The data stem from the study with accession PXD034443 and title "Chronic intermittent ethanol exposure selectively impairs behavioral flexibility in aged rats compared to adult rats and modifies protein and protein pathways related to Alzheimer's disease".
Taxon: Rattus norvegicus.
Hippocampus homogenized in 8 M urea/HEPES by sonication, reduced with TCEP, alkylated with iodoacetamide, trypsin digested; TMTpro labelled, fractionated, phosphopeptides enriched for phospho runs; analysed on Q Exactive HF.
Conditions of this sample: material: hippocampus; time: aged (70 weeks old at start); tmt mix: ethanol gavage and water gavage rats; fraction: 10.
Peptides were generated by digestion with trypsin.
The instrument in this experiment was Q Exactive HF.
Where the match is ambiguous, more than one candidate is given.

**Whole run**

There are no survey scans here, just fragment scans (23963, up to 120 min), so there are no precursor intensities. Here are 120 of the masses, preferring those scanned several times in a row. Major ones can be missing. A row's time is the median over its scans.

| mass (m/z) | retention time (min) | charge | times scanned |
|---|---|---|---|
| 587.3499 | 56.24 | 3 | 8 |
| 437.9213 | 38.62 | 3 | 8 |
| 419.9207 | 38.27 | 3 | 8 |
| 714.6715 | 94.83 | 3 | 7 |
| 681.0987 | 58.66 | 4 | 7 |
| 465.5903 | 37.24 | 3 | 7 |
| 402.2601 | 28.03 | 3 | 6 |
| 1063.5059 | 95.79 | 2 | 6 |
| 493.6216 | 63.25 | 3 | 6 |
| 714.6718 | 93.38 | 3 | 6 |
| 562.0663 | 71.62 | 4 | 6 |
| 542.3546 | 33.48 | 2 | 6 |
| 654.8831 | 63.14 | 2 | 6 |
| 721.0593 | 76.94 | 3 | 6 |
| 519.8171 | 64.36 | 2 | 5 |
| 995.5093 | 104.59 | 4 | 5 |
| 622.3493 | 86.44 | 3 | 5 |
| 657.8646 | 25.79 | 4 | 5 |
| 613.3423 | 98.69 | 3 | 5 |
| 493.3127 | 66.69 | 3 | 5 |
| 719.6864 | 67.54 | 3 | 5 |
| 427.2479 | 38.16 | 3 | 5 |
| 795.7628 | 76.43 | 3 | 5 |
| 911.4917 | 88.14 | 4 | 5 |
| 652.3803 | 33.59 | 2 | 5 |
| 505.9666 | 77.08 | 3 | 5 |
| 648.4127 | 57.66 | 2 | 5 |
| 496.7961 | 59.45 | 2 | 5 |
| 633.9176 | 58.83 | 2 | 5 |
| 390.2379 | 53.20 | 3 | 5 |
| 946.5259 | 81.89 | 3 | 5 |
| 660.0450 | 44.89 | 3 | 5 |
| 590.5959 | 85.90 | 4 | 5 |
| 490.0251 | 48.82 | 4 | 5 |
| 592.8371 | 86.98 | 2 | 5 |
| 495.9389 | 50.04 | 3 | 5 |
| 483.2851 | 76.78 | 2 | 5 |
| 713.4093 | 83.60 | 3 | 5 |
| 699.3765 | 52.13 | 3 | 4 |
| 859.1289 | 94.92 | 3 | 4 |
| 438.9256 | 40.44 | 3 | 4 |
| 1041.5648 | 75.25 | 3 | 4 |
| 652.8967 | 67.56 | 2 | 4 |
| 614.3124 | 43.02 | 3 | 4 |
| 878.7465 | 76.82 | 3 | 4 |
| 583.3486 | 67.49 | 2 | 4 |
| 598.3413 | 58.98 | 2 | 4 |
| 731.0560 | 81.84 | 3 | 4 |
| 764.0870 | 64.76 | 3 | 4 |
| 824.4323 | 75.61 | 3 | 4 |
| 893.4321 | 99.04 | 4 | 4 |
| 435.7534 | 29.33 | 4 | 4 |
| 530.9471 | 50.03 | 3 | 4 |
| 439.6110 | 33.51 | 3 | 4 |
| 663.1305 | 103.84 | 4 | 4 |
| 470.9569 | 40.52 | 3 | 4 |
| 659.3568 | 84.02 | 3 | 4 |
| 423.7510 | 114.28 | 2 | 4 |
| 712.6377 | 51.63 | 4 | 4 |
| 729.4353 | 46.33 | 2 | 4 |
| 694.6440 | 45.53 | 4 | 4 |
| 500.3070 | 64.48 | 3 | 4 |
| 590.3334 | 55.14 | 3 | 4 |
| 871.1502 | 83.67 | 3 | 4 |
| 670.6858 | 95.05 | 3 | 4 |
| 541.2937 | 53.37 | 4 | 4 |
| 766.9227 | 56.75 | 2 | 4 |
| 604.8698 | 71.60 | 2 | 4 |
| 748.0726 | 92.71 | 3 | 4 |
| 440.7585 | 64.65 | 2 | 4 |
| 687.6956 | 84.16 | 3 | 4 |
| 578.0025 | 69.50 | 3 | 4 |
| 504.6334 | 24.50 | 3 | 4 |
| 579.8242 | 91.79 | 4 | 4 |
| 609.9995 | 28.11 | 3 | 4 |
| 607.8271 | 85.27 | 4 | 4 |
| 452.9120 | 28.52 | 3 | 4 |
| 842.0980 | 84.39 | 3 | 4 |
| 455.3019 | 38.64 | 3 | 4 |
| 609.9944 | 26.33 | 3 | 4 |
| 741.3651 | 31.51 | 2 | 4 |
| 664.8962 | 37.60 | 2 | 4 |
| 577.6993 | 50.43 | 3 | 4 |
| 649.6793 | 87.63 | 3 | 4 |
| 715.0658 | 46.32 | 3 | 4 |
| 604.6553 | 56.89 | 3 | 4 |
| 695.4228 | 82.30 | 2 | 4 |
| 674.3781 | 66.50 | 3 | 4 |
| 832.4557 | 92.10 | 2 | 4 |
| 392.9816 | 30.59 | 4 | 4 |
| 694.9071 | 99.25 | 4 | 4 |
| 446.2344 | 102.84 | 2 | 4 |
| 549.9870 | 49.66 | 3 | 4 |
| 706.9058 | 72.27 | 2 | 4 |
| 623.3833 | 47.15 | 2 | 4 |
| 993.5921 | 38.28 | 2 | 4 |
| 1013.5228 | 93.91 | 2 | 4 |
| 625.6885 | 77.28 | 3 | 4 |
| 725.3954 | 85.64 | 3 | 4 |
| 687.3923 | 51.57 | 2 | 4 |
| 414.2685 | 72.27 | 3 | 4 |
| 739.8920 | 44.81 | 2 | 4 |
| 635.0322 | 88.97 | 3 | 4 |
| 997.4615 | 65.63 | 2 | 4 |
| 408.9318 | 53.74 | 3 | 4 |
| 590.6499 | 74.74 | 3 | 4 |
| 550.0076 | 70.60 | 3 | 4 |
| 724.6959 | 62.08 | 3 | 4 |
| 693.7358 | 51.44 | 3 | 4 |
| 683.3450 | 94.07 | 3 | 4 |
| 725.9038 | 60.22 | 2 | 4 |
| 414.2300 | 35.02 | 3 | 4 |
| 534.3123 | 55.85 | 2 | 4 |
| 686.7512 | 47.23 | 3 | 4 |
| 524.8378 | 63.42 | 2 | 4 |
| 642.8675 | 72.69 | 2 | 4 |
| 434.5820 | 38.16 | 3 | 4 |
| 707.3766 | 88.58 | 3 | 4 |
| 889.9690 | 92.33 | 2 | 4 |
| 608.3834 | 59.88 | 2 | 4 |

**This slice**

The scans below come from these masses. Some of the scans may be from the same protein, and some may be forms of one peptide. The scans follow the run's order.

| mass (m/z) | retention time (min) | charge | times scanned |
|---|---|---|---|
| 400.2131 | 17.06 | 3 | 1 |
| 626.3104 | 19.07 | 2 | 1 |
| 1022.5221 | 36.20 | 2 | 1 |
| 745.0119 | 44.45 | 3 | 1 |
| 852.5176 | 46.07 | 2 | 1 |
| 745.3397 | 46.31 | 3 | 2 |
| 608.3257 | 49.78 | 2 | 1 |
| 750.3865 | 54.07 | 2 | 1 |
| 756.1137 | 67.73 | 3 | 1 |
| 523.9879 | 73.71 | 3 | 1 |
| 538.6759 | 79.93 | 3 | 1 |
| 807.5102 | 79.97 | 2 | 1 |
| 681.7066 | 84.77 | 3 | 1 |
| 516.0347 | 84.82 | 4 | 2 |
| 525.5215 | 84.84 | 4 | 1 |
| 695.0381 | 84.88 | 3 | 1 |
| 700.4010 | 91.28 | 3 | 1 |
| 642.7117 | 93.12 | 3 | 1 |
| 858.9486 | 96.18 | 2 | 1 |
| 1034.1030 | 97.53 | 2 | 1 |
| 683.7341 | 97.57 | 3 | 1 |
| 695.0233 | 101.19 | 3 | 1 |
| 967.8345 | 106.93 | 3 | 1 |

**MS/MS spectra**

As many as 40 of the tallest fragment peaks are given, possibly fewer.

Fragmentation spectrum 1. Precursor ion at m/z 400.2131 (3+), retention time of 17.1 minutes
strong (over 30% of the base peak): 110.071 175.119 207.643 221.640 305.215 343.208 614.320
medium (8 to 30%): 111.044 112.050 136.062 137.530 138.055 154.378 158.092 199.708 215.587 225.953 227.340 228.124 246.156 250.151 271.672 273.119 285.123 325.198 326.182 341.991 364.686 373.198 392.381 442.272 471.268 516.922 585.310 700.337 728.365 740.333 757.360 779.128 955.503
Shortlist:
1. (+304.21)-HGN(+0.98)NQPAR | 98%
Peak assignments: 110.071 imm. H | 158.092 y1-NH3 | 175.119 y1 | 221.640 b1++ | 246.156 y2 | 250.151 b2++ | 305.215 intact tag | 325.198 y3-H2O | 326.182 y3-NH3 | 343.208 y3 | 364.686 b4++ | 442.272 b1 | 471.268 y4 | 585.310 y5 | 614.320 b3 | 700.337 y6 | 728.365 b4 | 740.333 y7-NH3 | 757.360 y7

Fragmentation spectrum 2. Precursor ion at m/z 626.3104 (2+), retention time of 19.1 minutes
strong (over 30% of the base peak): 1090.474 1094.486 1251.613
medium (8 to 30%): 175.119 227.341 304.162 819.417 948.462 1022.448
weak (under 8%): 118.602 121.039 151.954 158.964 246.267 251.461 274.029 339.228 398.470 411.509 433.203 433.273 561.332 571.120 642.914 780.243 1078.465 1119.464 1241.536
Shortlist:
1. (+304.21)-QQEEEER | 99%
Peak assignments: 175.119 y1 | 304.162 y2 | 433.203 y3 | 433.273 b1 | 561.332 b2 | 819.417 b4 | 948.462 b5 | 1251.613 prec

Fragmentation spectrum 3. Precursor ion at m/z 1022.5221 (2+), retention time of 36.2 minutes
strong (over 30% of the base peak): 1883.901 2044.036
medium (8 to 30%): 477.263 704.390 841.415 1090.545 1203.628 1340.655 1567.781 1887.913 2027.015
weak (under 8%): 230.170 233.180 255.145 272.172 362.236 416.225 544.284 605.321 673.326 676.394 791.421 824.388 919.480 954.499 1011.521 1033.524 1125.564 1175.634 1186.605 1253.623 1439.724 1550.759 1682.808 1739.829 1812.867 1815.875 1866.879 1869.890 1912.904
Shortlist:
1. (+304.21)-GDQVSQNGLPAEQGSPR | 99%
Peak assignments: 255.145 y2-NH3 | 272.172 y2 | 362.236 b1 | 416.225 y4 | 477.263 b2 | 544.284 y5 | 605.321 b3 | 673.326 y6 | 676.394 a4 | 704.390 b4 | 791.421 b5 | 824.388 y8-NH3 | 841.415 y8 | 919.480 b6 | 954.499 y9 | 1011.521 y10 | 1033.524 b7 | 1090.545 b8 | 1125.564 y11 | 1175.634 a9 | 1186.605 b9-NH3 | 1203.628 b9 | 1253.623 y12 | 1340.655 y13 | 1439.724 y14 | 1550.759 y15-NH3 | 1567.781 y15 | 1682.808 y16 | 2044.036 prec

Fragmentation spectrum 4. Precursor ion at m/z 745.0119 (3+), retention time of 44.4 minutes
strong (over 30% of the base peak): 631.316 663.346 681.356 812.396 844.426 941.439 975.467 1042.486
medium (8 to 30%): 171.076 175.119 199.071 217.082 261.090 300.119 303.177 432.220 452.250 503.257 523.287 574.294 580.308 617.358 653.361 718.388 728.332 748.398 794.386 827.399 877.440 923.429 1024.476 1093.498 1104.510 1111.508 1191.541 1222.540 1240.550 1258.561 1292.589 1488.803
Shortlist:
1. (+304.21)-M(+15.99)AGTMETSEMVNGAAEQR | 99%
Peak assignments: 175.119 y1 | 199.071 int(SE-H2O) | 217.082 int(SE) | 261.090 int(ME) | 303.177 y2 | 432.220 y3 | 452.250 b1 | 503.257 y4 | 523.287 b2 | 574.294 y5 | 580.308 b3 | 617.358 b4-CH4SO | 631.316 y6 | 653.361 a4 | 663.346 b4-H2O | 681.356 b4 | 728.332 y7-NH3 | 748.398 b5-CH4SO | 794.386 b5-H2O | 812.396 b5 | 827.399 y8-NH3 | 844.426 y8 | 877.440 b6-CH4SO | 923.429 b6-H2O | 941.439 b6 | 975.467 y9 | 1024.476 b7-H2O | 1042.486 b7 | 1104.510 y10 | 1111.508 b8-H2O | 1191.541 y11 | 1240.550 b9-H2O | 1258.561 b9 | 1292.589 y12

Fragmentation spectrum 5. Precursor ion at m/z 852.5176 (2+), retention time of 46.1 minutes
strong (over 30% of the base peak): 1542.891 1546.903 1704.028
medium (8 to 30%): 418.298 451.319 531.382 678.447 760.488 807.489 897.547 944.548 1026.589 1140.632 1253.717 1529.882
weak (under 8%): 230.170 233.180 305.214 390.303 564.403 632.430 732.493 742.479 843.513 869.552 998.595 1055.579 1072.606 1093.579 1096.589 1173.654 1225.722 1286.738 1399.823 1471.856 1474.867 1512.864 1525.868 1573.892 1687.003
Shortlist:
1. (+304.21)-LLTQHENIK(+304.21) | 99%
Peak assignments: 305.214 intact tag | 390.303 a1 | 418.298 b1 | 451.319 y1 | 531.382 b2 | 564.403 y2 | 632.430 b3 | 678.447 y3 | 732.493 a4 | 742.479 b4-H2O | 760.488 b4 | 807.489 y4 | 843.513 prec-H2O++ | 869.552 a5 | 897.547 b5 | 944.548 y5 | 998.595 a6 | 1026.589 b6 | 1055.579 y6-NH3 | 1072.606 y6 | 1140.632 b7 | 1173.654 y7 | 1225.722 a8 | 1253.717 b8 | 1286.738 y8 | 1704.028 prec

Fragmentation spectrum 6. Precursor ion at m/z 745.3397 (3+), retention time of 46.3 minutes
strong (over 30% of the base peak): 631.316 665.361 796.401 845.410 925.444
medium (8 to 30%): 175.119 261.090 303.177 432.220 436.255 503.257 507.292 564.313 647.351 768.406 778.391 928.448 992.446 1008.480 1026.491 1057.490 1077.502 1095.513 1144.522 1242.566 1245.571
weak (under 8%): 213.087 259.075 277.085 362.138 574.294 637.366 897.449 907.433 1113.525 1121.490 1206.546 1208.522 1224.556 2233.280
Relative to scan 4, this peptide measures about 0.98 Da heavier. Recurring here: that scan's y1, y2, y3, y4, y5 and y6. Shifted by that mass: scan 4's y8 to 845.410.
Shortlist:
1. (+304.21)-MAGTMETSEM(+15.99)VN(+0.98)GAAEQR | 98%
Peak assignments: 175.119 y1 | 259.075 int(EM(+15.99)-H2O) | 261.090 int(ME) | 277.085 int(EM(+15.99)) | 303.177 y2 | 362.138 int(TME) | 432.220 y3 | 436.255 b1 | 503.257 y4 | 507.292 b2 | 564.313 b3 | 574.294 y5 | 631.316 y6 | 637.366 a4 | 647.351 b4-H2O | 665.361 b4 | 768.406 a5 | 778.391 b5-H2O | 796.401 b5 | 845.410 y8 | 897.449 a6 | 907.433 b6-H2O | 925.444 b6 | 928.448 y9-CH4SO | 992.446 y9 | 1008.480 b7-H2O | 1026.491 b7 | 1057.490 y10-CH4SO | 1095.513 b8-H2O | 1113.525 b8 | 1121.490 y10 | 1144.522 y11-CH4SO | 1208.522 y11 | 1224.556 b9-H2O | 1242.566 b9 | 1245.571 y12-CH4SO

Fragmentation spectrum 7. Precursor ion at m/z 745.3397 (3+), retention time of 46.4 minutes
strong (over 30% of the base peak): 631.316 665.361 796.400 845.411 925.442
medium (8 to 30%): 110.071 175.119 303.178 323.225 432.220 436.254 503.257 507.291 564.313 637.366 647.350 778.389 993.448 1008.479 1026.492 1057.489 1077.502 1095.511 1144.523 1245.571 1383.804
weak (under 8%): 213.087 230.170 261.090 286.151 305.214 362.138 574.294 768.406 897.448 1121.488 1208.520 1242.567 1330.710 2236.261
Same precursor as scan 6 and at about the same time. The peaks in common include scan 6's y2, y3, y4, y5, y6, y8, y10 and y11.
Shortlist:
1. (+304.21)-MAGTMETSEM(+15.99)VN(+0.98)GAAEQR | 98%
Peak assignments: 175.119 y1 | 261.090 int(ME) | 286.151 y2-NH3 | 303.178 y2 | 305.214 intact tag | 362.138 int(TME) | 432.220 y3 | 436.254 b1 | 503.257 y4 | 507.291 b2 | 564.313 b3 | 574.294 y5 | 631.316 y6 | 637.366 a4 | 647.350 b4-H2O | 665.361 b4 | 768.406 a5 | 778.389 b5-H2O | 796.400 b5 | 845.411 y8 | 897.448 a6 | 925.442 b6 | 1008.479 b7-H2O | 1026.492 b7 | 1057.489 y10-CH4SO | 1095.511 b8-H2O | 1121.488 y10 | 1144.523 y11-CH4SO | 1208.520 y11 | 1242.567 b9 | 1245.571 y12-CH4SO

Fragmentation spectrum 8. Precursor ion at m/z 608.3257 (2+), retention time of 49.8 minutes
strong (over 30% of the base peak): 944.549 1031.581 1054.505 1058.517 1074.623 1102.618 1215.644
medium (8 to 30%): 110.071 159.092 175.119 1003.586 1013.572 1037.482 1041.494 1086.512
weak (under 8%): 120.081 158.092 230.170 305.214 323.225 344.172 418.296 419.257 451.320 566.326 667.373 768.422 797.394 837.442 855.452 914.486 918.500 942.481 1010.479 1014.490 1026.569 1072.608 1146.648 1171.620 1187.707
Shortlist:
1. (+304.21)-NFTTSWR | 90%
Peak assignments: 120.081 imm. F | 158.092 y1-NH3 | 159.092 imm. W | 175.119 y1 | 305.214 intact tag | 344.172 y2-NH3 | 419.257 b1 | 566.326 b2 | 667.373 b3 | 768.422 b4 | 797.394 y6 | 837.442 b5-H2O | 855.452 b5 | 1215.644 prec

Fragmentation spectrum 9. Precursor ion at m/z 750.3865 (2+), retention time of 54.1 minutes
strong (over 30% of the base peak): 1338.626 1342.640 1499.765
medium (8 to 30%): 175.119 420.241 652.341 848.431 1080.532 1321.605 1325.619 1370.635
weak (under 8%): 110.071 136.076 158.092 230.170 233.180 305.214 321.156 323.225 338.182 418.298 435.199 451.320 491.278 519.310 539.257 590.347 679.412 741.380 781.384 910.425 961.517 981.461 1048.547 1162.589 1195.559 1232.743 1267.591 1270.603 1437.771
Shortlist:
1. (+304.21)-DVAEEISNYR | 99%
Peak assignments: 136.076 imm. Y | 158.092 y1-NH3 | 175.119 y1 | 305.214 intact tag | 321.156 y2-NH3 | 338.182 y2 | 420.241 b1 | 435.199 y3-NH3 | 519.310 b2 | 539.257 y4 | 590.347 b3 | 652.341 y5 | 741.380 prec-H2O++ | 781.384 y6 | 848.431 b5 | 910.425 y7 | 961.517 b6 | 981.461 y8 | 1048.547 b7 | 1080.532 y9 | 1162.589 b8 | 1499.765 prec

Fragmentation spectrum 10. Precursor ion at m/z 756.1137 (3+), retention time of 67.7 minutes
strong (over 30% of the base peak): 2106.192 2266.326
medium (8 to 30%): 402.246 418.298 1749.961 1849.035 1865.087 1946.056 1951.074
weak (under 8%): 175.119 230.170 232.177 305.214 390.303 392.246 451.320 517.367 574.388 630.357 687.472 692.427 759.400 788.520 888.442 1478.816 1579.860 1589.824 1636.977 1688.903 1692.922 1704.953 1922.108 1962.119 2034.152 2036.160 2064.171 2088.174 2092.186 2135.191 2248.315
Shortlist:
1. (+304.21)-LVGLTGTK(+304.21)EEIDGVAR | 99%
Peak assignments: 175.119 y1 | 305.214 intact tag | 390.303 a1 | 402.246 y4 | 418.298 b1 | 517.367 b2 | 574.388 b3 | 630.357 y6 | 687.472 b4 | 692.427 int(TGTK(+304.21)) | 759.400 y7 | 788.520 b5 | 888.442 y8 | 1478.816 y11 | 1579.860 y12 | 1636.977 b10 | 1749.961 y14 | 1849.035 y15 | 1865.087 b12 | 1922.108 b13 | 2266.326 prec

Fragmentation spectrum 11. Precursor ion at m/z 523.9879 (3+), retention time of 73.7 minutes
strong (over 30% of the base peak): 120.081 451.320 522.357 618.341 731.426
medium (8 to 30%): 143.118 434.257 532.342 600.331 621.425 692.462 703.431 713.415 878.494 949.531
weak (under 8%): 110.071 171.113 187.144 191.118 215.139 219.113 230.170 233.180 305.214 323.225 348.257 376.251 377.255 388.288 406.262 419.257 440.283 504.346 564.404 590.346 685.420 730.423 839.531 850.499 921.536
Shortlist:
1. (+304.21)-EPSLFAVAK(+304.21) | 99%
Peak assignments: 120.081 imm. F | 143.118 int(AV-CO) | 171.113 int(AV) | 191.118 int(FA-CO) | 219.113 int(FA) | 305.214 intact tag | 406.262 a1 | 434.257 b1 | 451.320 y1 | 504.346 y2-H2O | 522.357 y2 | 590.346 a3 | 600.331 b3-H2O | 618.341 b3 | 621.425 y3 | 692.462 y4 | 703.431 a4 | 713.415 b4-H2O | 731.426 b4 | 839.531 y5 | 850.499 a5 | 878.494 b5 | 921.536 a6 | 949.531 b6

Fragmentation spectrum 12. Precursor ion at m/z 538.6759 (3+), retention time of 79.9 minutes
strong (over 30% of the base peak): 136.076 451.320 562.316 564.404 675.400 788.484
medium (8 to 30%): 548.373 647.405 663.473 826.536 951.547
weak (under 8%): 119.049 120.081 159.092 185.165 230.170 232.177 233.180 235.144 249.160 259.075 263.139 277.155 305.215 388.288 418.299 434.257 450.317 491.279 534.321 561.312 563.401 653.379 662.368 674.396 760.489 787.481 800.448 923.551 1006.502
Shortlist:
1. (+304.21)-EGAIIYVIK(+304.21) | 99%
Peak assignments: 136.076 imm. Y | 235.144 int(YV-CO) | 249.160 int(IY-CO) | 263.139 int(YV) | 277.155 int(IY) | 305.215 intact tag | 434.257 b1 | 451.320 y1 | 491.279 b2 | 534.321 a3 | 562.316 b3 | 564.404 y2 | 647.405 a4 | 663.473 y3 | 675.400 b4 | 760.489 a5 | 788.484 b5 | 826.536 y4 | 923.551 a6 | 951.547 b6

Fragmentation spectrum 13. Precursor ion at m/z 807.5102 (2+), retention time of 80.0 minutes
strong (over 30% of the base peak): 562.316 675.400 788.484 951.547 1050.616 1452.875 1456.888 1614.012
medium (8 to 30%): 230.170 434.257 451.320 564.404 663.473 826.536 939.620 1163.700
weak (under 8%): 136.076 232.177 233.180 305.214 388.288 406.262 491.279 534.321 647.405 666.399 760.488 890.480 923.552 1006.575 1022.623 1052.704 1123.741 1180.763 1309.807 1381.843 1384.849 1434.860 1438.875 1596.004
The same neutral mass as scan 12, at another charge and at about the same time. Recurring here: that scan's b3, b4, b5, b6, y1, y2, y3 and y4.
Shortlist:
1. (+304.21)-EGAIIYVIK(+304.21) | 99%
Peak assignments: 136.076 imm. Y | 305.214 intact tag | 406.262 a1 | 434.257 b1 | 451.320 y1 | 491.279 b2 | 534.321 a3 | 562.316 b3 | 564.404 y2 | 647.405 a4 | 663.473 y3 | 675.400 b4 | 760.488 a5 | 788.484 b5 | 826.536 y4 | 923.552 a6 | 939.620 y5 | 951.547 b6 | 1022.623 a7 | 1050.616 b7 | 1052.704 y6 | 1123.741 y7 | 1163.700 b8 | 1180.763 y8 | 1614.012 prec

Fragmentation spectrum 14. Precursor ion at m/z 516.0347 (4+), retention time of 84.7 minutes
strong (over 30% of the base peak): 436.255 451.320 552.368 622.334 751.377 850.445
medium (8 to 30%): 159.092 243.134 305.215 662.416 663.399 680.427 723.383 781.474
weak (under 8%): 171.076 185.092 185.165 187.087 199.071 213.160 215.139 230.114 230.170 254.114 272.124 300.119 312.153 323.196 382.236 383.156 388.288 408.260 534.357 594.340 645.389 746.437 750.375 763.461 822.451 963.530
Shortlist:
1. (+304.21)-MWEVLESTTQTK(+304.21) | 99%
Peak assignments: 159.092 imm. W | 185.165 int(VL-CO) | 213.160 int(VL) | 215.139 int(LE-CO) | 230.114 int(TQ) | 243.134 int(LE) | 305.215 intact tag | 382.236 y4-H2O++ | 408.260 a1 | 436.255 b1 | 451.320 y1 | 534.357 y2-H2O | 552.368 y2 | 594.340 a2 | 622.334 b2 | 662.416 y3-H2O | 663.399 y3-NH3 | 680.427 y3 | 723.383 a3 | 751.377 b3 | 763.461 y4-H2O | 781.474 y4 | 822.451 a4 | 850.445 b4 | 963.530 b5

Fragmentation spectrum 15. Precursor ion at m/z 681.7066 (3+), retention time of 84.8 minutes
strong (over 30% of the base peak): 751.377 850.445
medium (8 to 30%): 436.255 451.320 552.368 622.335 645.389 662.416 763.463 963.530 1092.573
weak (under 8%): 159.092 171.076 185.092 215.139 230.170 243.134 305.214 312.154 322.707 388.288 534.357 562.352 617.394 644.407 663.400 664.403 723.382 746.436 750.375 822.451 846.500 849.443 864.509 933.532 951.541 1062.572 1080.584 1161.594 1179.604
Compared with scan 14, this peptide measures about 18.01 Da lighter. Shared peaks include scan 14's b1, b2, b3, b4, b5 and y1. Shifted by that mass: scan 14's y2 to 534.357, y3 to 662.416, y4 to 763.463.
Shortlist:
1. (+304.21)-MWEVLESTTQT(-18.01)K(+304.21) | 65%
2. (+304.21)-MWEVLESTT(-18.01)QTK(+304.21) | 15%
Peak assignments, taking the likeliest candidate: 159.092 imm. W | 215.139 int(LE-CO) | 243.134 int(LE) | 305.214 intact tag | 322.707 y3-H2O++ | 436.255 b1 | 451.320 y1 | 534.357 y2 | 622.335 b2 | 644.407 y3-H2O | 645.389 y3-NH3 | 662.416 y3 | 723.382 a3 | 746.436 y4-NH3 | 751.377 b3 | 763.463 y4 | 822.451 a4 | 846.500 y5-H2O | 850.445 b4 | 864.509 y5 | 933.532 y6-H2O | 951.541 y6 | 963.530 b5 | 1062.572 y7-H2O | 1080.584 y7 | 1092.573 b6 | 1161.594 b7-H2O | 1179.604 b7

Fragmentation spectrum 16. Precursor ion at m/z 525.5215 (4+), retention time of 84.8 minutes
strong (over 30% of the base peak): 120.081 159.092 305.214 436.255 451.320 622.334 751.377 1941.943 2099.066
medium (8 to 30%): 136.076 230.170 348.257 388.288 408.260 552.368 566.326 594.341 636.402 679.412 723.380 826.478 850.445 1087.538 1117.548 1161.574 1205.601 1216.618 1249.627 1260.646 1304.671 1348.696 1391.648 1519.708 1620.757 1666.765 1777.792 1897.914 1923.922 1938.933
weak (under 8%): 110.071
Compared with scan 14, this peptide measures about 37.95 Da heavier. The peaks in common include that scan's b1, b2, b3, b4, y1 and y2.
Shortlist:
1. (+304.21)-MWEVLESTTQTK(+304.21) + a calcium ion in place of two protons (+37.947 Da) (site open) | 90%
Peak assignments: 159.092 imm. W | 305.214 intact tag | 408.260 a1 | 436.255 b1 | 451.320 y1 | 552.368 y2 | 594.341 a2 | 622.334 b2 | 723.380 a3 | 751.377 b3 | 850.445 b4 | 1249.627 y8 | 1348.696 y9 | 2099.066 prec

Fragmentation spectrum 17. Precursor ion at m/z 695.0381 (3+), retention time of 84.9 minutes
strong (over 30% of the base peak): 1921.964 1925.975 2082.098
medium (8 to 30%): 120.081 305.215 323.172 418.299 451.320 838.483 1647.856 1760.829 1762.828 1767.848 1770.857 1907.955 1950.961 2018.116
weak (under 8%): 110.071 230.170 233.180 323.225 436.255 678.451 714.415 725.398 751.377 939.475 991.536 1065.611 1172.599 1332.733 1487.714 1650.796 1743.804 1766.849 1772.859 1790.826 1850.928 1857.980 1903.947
Shortlist: none found

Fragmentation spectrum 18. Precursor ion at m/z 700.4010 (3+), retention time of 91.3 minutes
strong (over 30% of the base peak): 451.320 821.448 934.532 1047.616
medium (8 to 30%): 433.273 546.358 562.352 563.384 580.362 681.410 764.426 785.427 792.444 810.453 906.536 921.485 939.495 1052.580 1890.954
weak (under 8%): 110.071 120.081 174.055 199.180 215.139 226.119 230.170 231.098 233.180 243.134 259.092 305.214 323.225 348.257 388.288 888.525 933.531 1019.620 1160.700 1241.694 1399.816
Shortlist:
1. (+304.21)-QLW(+31.99)GLLIEETEK(+304.21) | 90%
Peak assignments: 215.139 int(IE-CO) | 231.098 int(ET) | 243.134 int(IE) | 259.092 int(EE) | 305.214 intact tag | 433.273 b1 | 451.320 y1 | 546.358 b2 | 562.352 y2-H2O | 580.362 y2 | 681.410 y3 | 764.426 b3 | 792.444 y4-H2O | 810.453 y4 | 821.448 b4 | 906.536 a5 | 921.485 y5-H2O | 934.532 b5 | 939.495 y5 | 1019.620 a6 | 1047.616 b6 | 1052.580 y6 | 1160.700 b7

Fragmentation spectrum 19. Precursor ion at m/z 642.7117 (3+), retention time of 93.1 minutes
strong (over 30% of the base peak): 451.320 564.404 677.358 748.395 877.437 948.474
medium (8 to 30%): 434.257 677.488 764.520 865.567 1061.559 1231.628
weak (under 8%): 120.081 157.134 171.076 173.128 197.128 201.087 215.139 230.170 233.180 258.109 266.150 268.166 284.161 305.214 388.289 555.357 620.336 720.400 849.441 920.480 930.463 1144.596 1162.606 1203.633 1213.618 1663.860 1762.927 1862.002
Shortlist:
1. (+304.21)-EWGAEALTSLIK(+304.21) | 99%
Peak assignments: 197.128 int(LT-H2O) | 201.087 int(AE) | 215.139 int(LT) | 258.109 int(GAE) | 305.214 intact tag | 434.257 b1 | 451.320 y1 | 564.404 y2 | 620.336 b2 | 677.358 b3 | 677.488 y3 | 720.400 a4 | 748.395 b4 | 764.520 y4 | 849.441 a5 | 865.567 y5 | 877.437 b5 | 920.480 a6 | 930.463 b6-H2O | 948.474 b6 | 1061.559 b7 | 1144.596 b8-H2O | 1162.606 b8 | 1231.628 b9-H2O

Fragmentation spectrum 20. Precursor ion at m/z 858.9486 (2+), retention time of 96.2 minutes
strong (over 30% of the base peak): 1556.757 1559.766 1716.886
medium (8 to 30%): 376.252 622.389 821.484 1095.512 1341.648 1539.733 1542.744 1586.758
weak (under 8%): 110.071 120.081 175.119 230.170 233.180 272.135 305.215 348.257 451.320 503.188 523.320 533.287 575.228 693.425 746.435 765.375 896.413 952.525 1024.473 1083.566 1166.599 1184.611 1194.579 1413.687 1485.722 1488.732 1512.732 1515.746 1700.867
Shortlist:
1. (+304.21)-AFVAQMMTMLNR | 99%
Peak assignments: 120.081 imm. F | 175.119 y1 | 272.135 y2-NH3 | 305.215 intact tag | 348.257 a1 | 376.252 b1 | 523.320 b2 | 533.287 y4 | 622.389 b3 | 693.425 b4 | 765.375 y6 | 821.484 b5 | 896.413 y7 | 952.525 b6 | 1024.473 y8 | 1083.566 b7 | 1095.512 y9 | 1166.599 b8-H2O | 1184.611 b8 | 1194.579 y10 | 1341.648 y11 | 1716.886 prec

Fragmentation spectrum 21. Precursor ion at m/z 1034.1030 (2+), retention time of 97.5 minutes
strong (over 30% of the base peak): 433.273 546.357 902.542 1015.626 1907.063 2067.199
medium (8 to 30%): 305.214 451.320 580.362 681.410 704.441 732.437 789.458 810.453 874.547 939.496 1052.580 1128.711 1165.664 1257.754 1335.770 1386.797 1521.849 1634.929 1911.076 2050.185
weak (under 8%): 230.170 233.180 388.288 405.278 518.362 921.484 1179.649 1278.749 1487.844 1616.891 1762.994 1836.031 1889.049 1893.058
Relative to scan 18, this peptide measures about 31.99 Da lighter. Recurring here: scan 18's b1, b2, y1, y2, y3, y4, y5 and y6. Shifted by that mass: that scan's b3 to 732.437, b4 to 789.458, b5 to 902.542, b6 to 1015.626, b7 to 1128.711.
Shortlist:
1. (+304.21)-QLWGLLIEETEK(+304.21) | 99%
Peak assignments: 305.214 intact tag | 405.278 a1 | 433.273 b1 | 451.320 y1 | 518.362 a2 | 546.357 b2 | 580.362 y2 | 681.410 y3 | 704.441 a3 | 732.437 b3 | 789.458 b4 | 810.453 y4 | 874.547 a5 | 902.542 b5 | 921.484 y5-H2O | 939.496 y5 | 1015.626 b6 | 1052.580 y6 | 1128.711 b7 | 1165.664 y7 | 1257.754 b8 | 1278.749 y8 | 1335.770 y9 | 1386.797 b9 | 1487.844 b10 | 1521.849 y10 | 1616.891 b11 | 1634.929 y11 | 2067.199 prec

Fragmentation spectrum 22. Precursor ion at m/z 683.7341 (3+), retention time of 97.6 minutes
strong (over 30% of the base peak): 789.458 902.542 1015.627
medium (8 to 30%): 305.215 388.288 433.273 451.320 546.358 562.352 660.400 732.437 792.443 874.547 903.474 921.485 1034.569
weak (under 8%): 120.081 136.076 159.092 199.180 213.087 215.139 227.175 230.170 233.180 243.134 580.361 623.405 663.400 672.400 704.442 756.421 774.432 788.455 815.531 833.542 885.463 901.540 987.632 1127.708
Compared with scan 21, this peptide measures about 18.01 Da lighter. The peaks in common include that scan's b1, b2, b3, b4, b5, b6, y1 and y2. Moved by the same mass: scan 21's y3 to 663.400, y4 to 792.443, y5 to 921.485, y6 to 1034.569.
Shortlist:
1. (+304.21)-QLWGLLIEET(-18.01)EK(+304.21) | 80%
Peak assignments: 159.092 imm. W | 199.180 int(LL-CO) | 213.087 int(ET(-18.01)) | 215.139 int(IE-CO) | 227.175 int(LL) | 243.134 int(IE) | 305.215 intact tag | 433.273 b1 | 451.320 y1 | 546.358 b2 | 562.352 y2-H2O | 580.361 y2 | 663.400 y3 | 704.442 a3 | 732.437 b3 | 774.432 y4-H2O | 789.458 b4 | 792.443 y4 | 874.547 a5 | 902.542 b5 | 903.474 y5-H2O | 921.485 y5 | 987.632 a6 | 1015.627 b6 | 1034.569 y6

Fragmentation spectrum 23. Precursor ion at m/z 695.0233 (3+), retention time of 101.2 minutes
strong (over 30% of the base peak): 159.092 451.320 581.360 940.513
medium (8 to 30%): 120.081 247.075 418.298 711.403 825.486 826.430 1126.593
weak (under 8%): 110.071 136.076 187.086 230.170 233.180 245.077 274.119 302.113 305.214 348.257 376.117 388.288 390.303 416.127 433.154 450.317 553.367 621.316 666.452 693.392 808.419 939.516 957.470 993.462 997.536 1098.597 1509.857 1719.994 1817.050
Shortlist:
1. (+304.21)-LYIMDWMDEMK(+304.21) | 99%
Peak assignments: 136.076 imm. Y | 159.092 imm. W | 245.077 int(DE) | 247.075 int(MD) | 274.119 int(DW-CO) | 302.113 int(DW) | 305.214 intact tag | 376.117 int(MDE) | 390.303 a1 | 418.298 b1 | 433.154 int(MDW) | 451.320 y1 | 553.367 a2 | 581.360 b2 | 666.452 a3 | 693.392 y3-H2O | 711.403 y3 | 808.419 y4-H2O | 825.486 b4 | 826.430 y4 | 940.513 b5 | 957.470 y5 | 1098.597 a6 | 1126.593 b6

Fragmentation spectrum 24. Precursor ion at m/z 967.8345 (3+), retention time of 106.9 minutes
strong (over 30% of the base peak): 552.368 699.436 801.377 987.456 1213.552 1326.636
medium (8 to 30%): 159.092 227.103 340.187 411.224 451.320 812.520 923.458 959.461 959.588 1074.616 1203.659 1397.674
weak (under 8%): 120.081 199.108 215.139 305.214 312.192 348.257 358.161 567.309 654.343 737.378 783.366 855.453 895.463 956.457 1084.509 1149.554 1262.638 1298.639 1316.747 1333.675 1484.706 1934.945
Shortlist:
1. (+304.21)-FDSM(+15.99)WPELASTLEDFLFTK(+304.21) | 99%
Peak assignments: 120.081 imm. F | 159.092 imm. W | 199.108 int(PE-CO) | 215.139 int(TL) | 227.103 int(PE) | 305.214 intact tag | 340.187 int(PEL) | 358.161 int(LED) | 411.224 int(PELA) | 451.320 y1 | 552.368 y2 | 567.309 b2 | 654.343 b3 | 699.436 y3 | 737.378 b4-CH4SO | 783.366 b4-H2O | 801.377 b4 | 812.520 y4 | 923.458 b5-CH4SO | 959.461 a5 | 959.588 y5 | 987.456 b5 | 1074.616 y6 | 1084.509 b6 | 1149.554 b7-CH4SO | 1203.659 y7 | 1213.552 b7 | 1262.638 b8-CH4SO | 1298.639 a8 | 1316.747 y8 | 1326.636 b8 | 1333.675 b9-CH4SO | 1397.674 b9 | 1484.706 b10

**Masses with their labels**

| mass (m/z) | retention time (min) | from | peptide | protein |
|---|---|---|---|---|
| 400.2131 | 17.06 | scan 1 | (+304.21)-HGN(+0.98)NQPAR | Abi1 |
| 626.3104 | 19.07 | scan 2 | (+304.21)-QQEEEER | Sptbn1 |
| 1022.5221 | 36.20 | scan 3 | (+304.21)-GDQVSQNGLPAEQGSPR | Sptbn1 |
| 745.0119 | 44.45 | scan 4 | (+304.21)-M(+15.99)AGTMETSEMVNGAAEQR | Sptbn1 |
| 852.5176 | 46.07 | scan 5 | (+304.21)-LLTQHENIK(+304.21) | Sptbn1 |
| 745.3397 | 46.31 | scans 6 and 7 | (+304.21)-MAGTMETSEM(+15.99)VN(+0.98)GAAEQR | Sptbn1 |
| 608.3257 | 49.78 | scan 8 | (+304.21)-NFTTSWR | Sptbn1 (or a close relative) |
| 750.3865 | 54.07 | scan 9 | (+304.21)-DVAEEISNYR | Sptbn1 |
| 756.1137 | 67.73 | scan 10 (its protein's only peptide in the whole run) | (+304.21)-LVGLTGTK(+304.21)EEIDGVAR | Sco1 (rests on one peptide) |
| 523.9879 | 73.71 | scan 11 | (+304.21)-EPSLFAVAK(+304.21) | Mon2 |
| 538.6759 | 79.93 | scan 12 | (+304.21)-EGAIIYVIK(+304.21) | Abi1 |
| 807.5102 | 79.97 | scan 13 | (+304.21)-EGAIIYVIK(+304.21) | Abi1 |
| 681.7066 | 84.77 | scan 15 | (+304.21)-MWEVLESTTQT(-18.01)K(+304.21) (site uncertain) | Sptbn1 |
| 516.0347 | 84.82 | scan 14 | (+304.21)-MWEVLESTTQTK(+304.21) | Sptbn1 |
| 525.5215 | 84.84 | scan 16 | (+304.21)-MWEVLESTTQTK(+304.21) plus a calcium ion in place of two protons (+37.947 Da), site not determined | Sptbn1 |
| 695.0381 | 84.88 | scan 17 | unknown | - |
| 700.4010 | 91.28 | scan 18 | (+304.21)-QLW(+31.99)GLLIEETEK(+304.21) | Sptbn1 |
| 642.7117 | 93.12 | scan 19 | (+304.21)-EWGAEALTSLIK(+304.21) | Mon2 |
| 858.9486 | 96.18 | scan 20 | (+304.21)-AFVAQMMTMLNR | Mon2 |
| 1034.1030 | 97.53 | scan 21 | (+304.21)-QLWGLLIEETEK(+304.21) | Sptbn1 |
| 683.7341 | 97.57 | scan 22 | (+304.21)-QLWGLLIEET(-18.01)EK(+304.21) (uncertain) | Sptbn1, if the peptide is right |
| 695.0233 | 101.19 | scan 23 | (+304.21)-LYIMDWMDEMK(+304.21) | Sptbn1 |
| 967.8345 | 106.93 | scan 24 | (+304.21)-FDSM(+15.99)WPELASTLEDFLFTK(+304.21) | Mon2 |

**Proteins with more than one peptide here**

- Scans 1, 12 and 13: 2 peptides of Abl interactor 1 (Abi1, Q9QZM5). These scans cover residues 155-162 and 437-445 of its 476 residues.
- Scans 2, 3, 4, 5, 6, 7, 8, 9, 14, 15, 16, 18, 21 and 23: 9 peptides of Spectrin beta chain (Sptbn1, A6JQC5). These scans cover residues 197-203, 538-548, 788-797, 1100-1108, 1361-1372, 1572-1583, 2090-2096 and 2123-2157 of its 2363 residues. 1 of the peptides could also come from a close relative. Scan 22 may belong here too.
- Scans 11, 19, 20 and 24: 4 peptides of Protein MON2 homolog (Mon2, D3ZCG3). These scans cover residues 786-794, 831-842, 1484-1502 and 1542-1553 of its 1715 residues.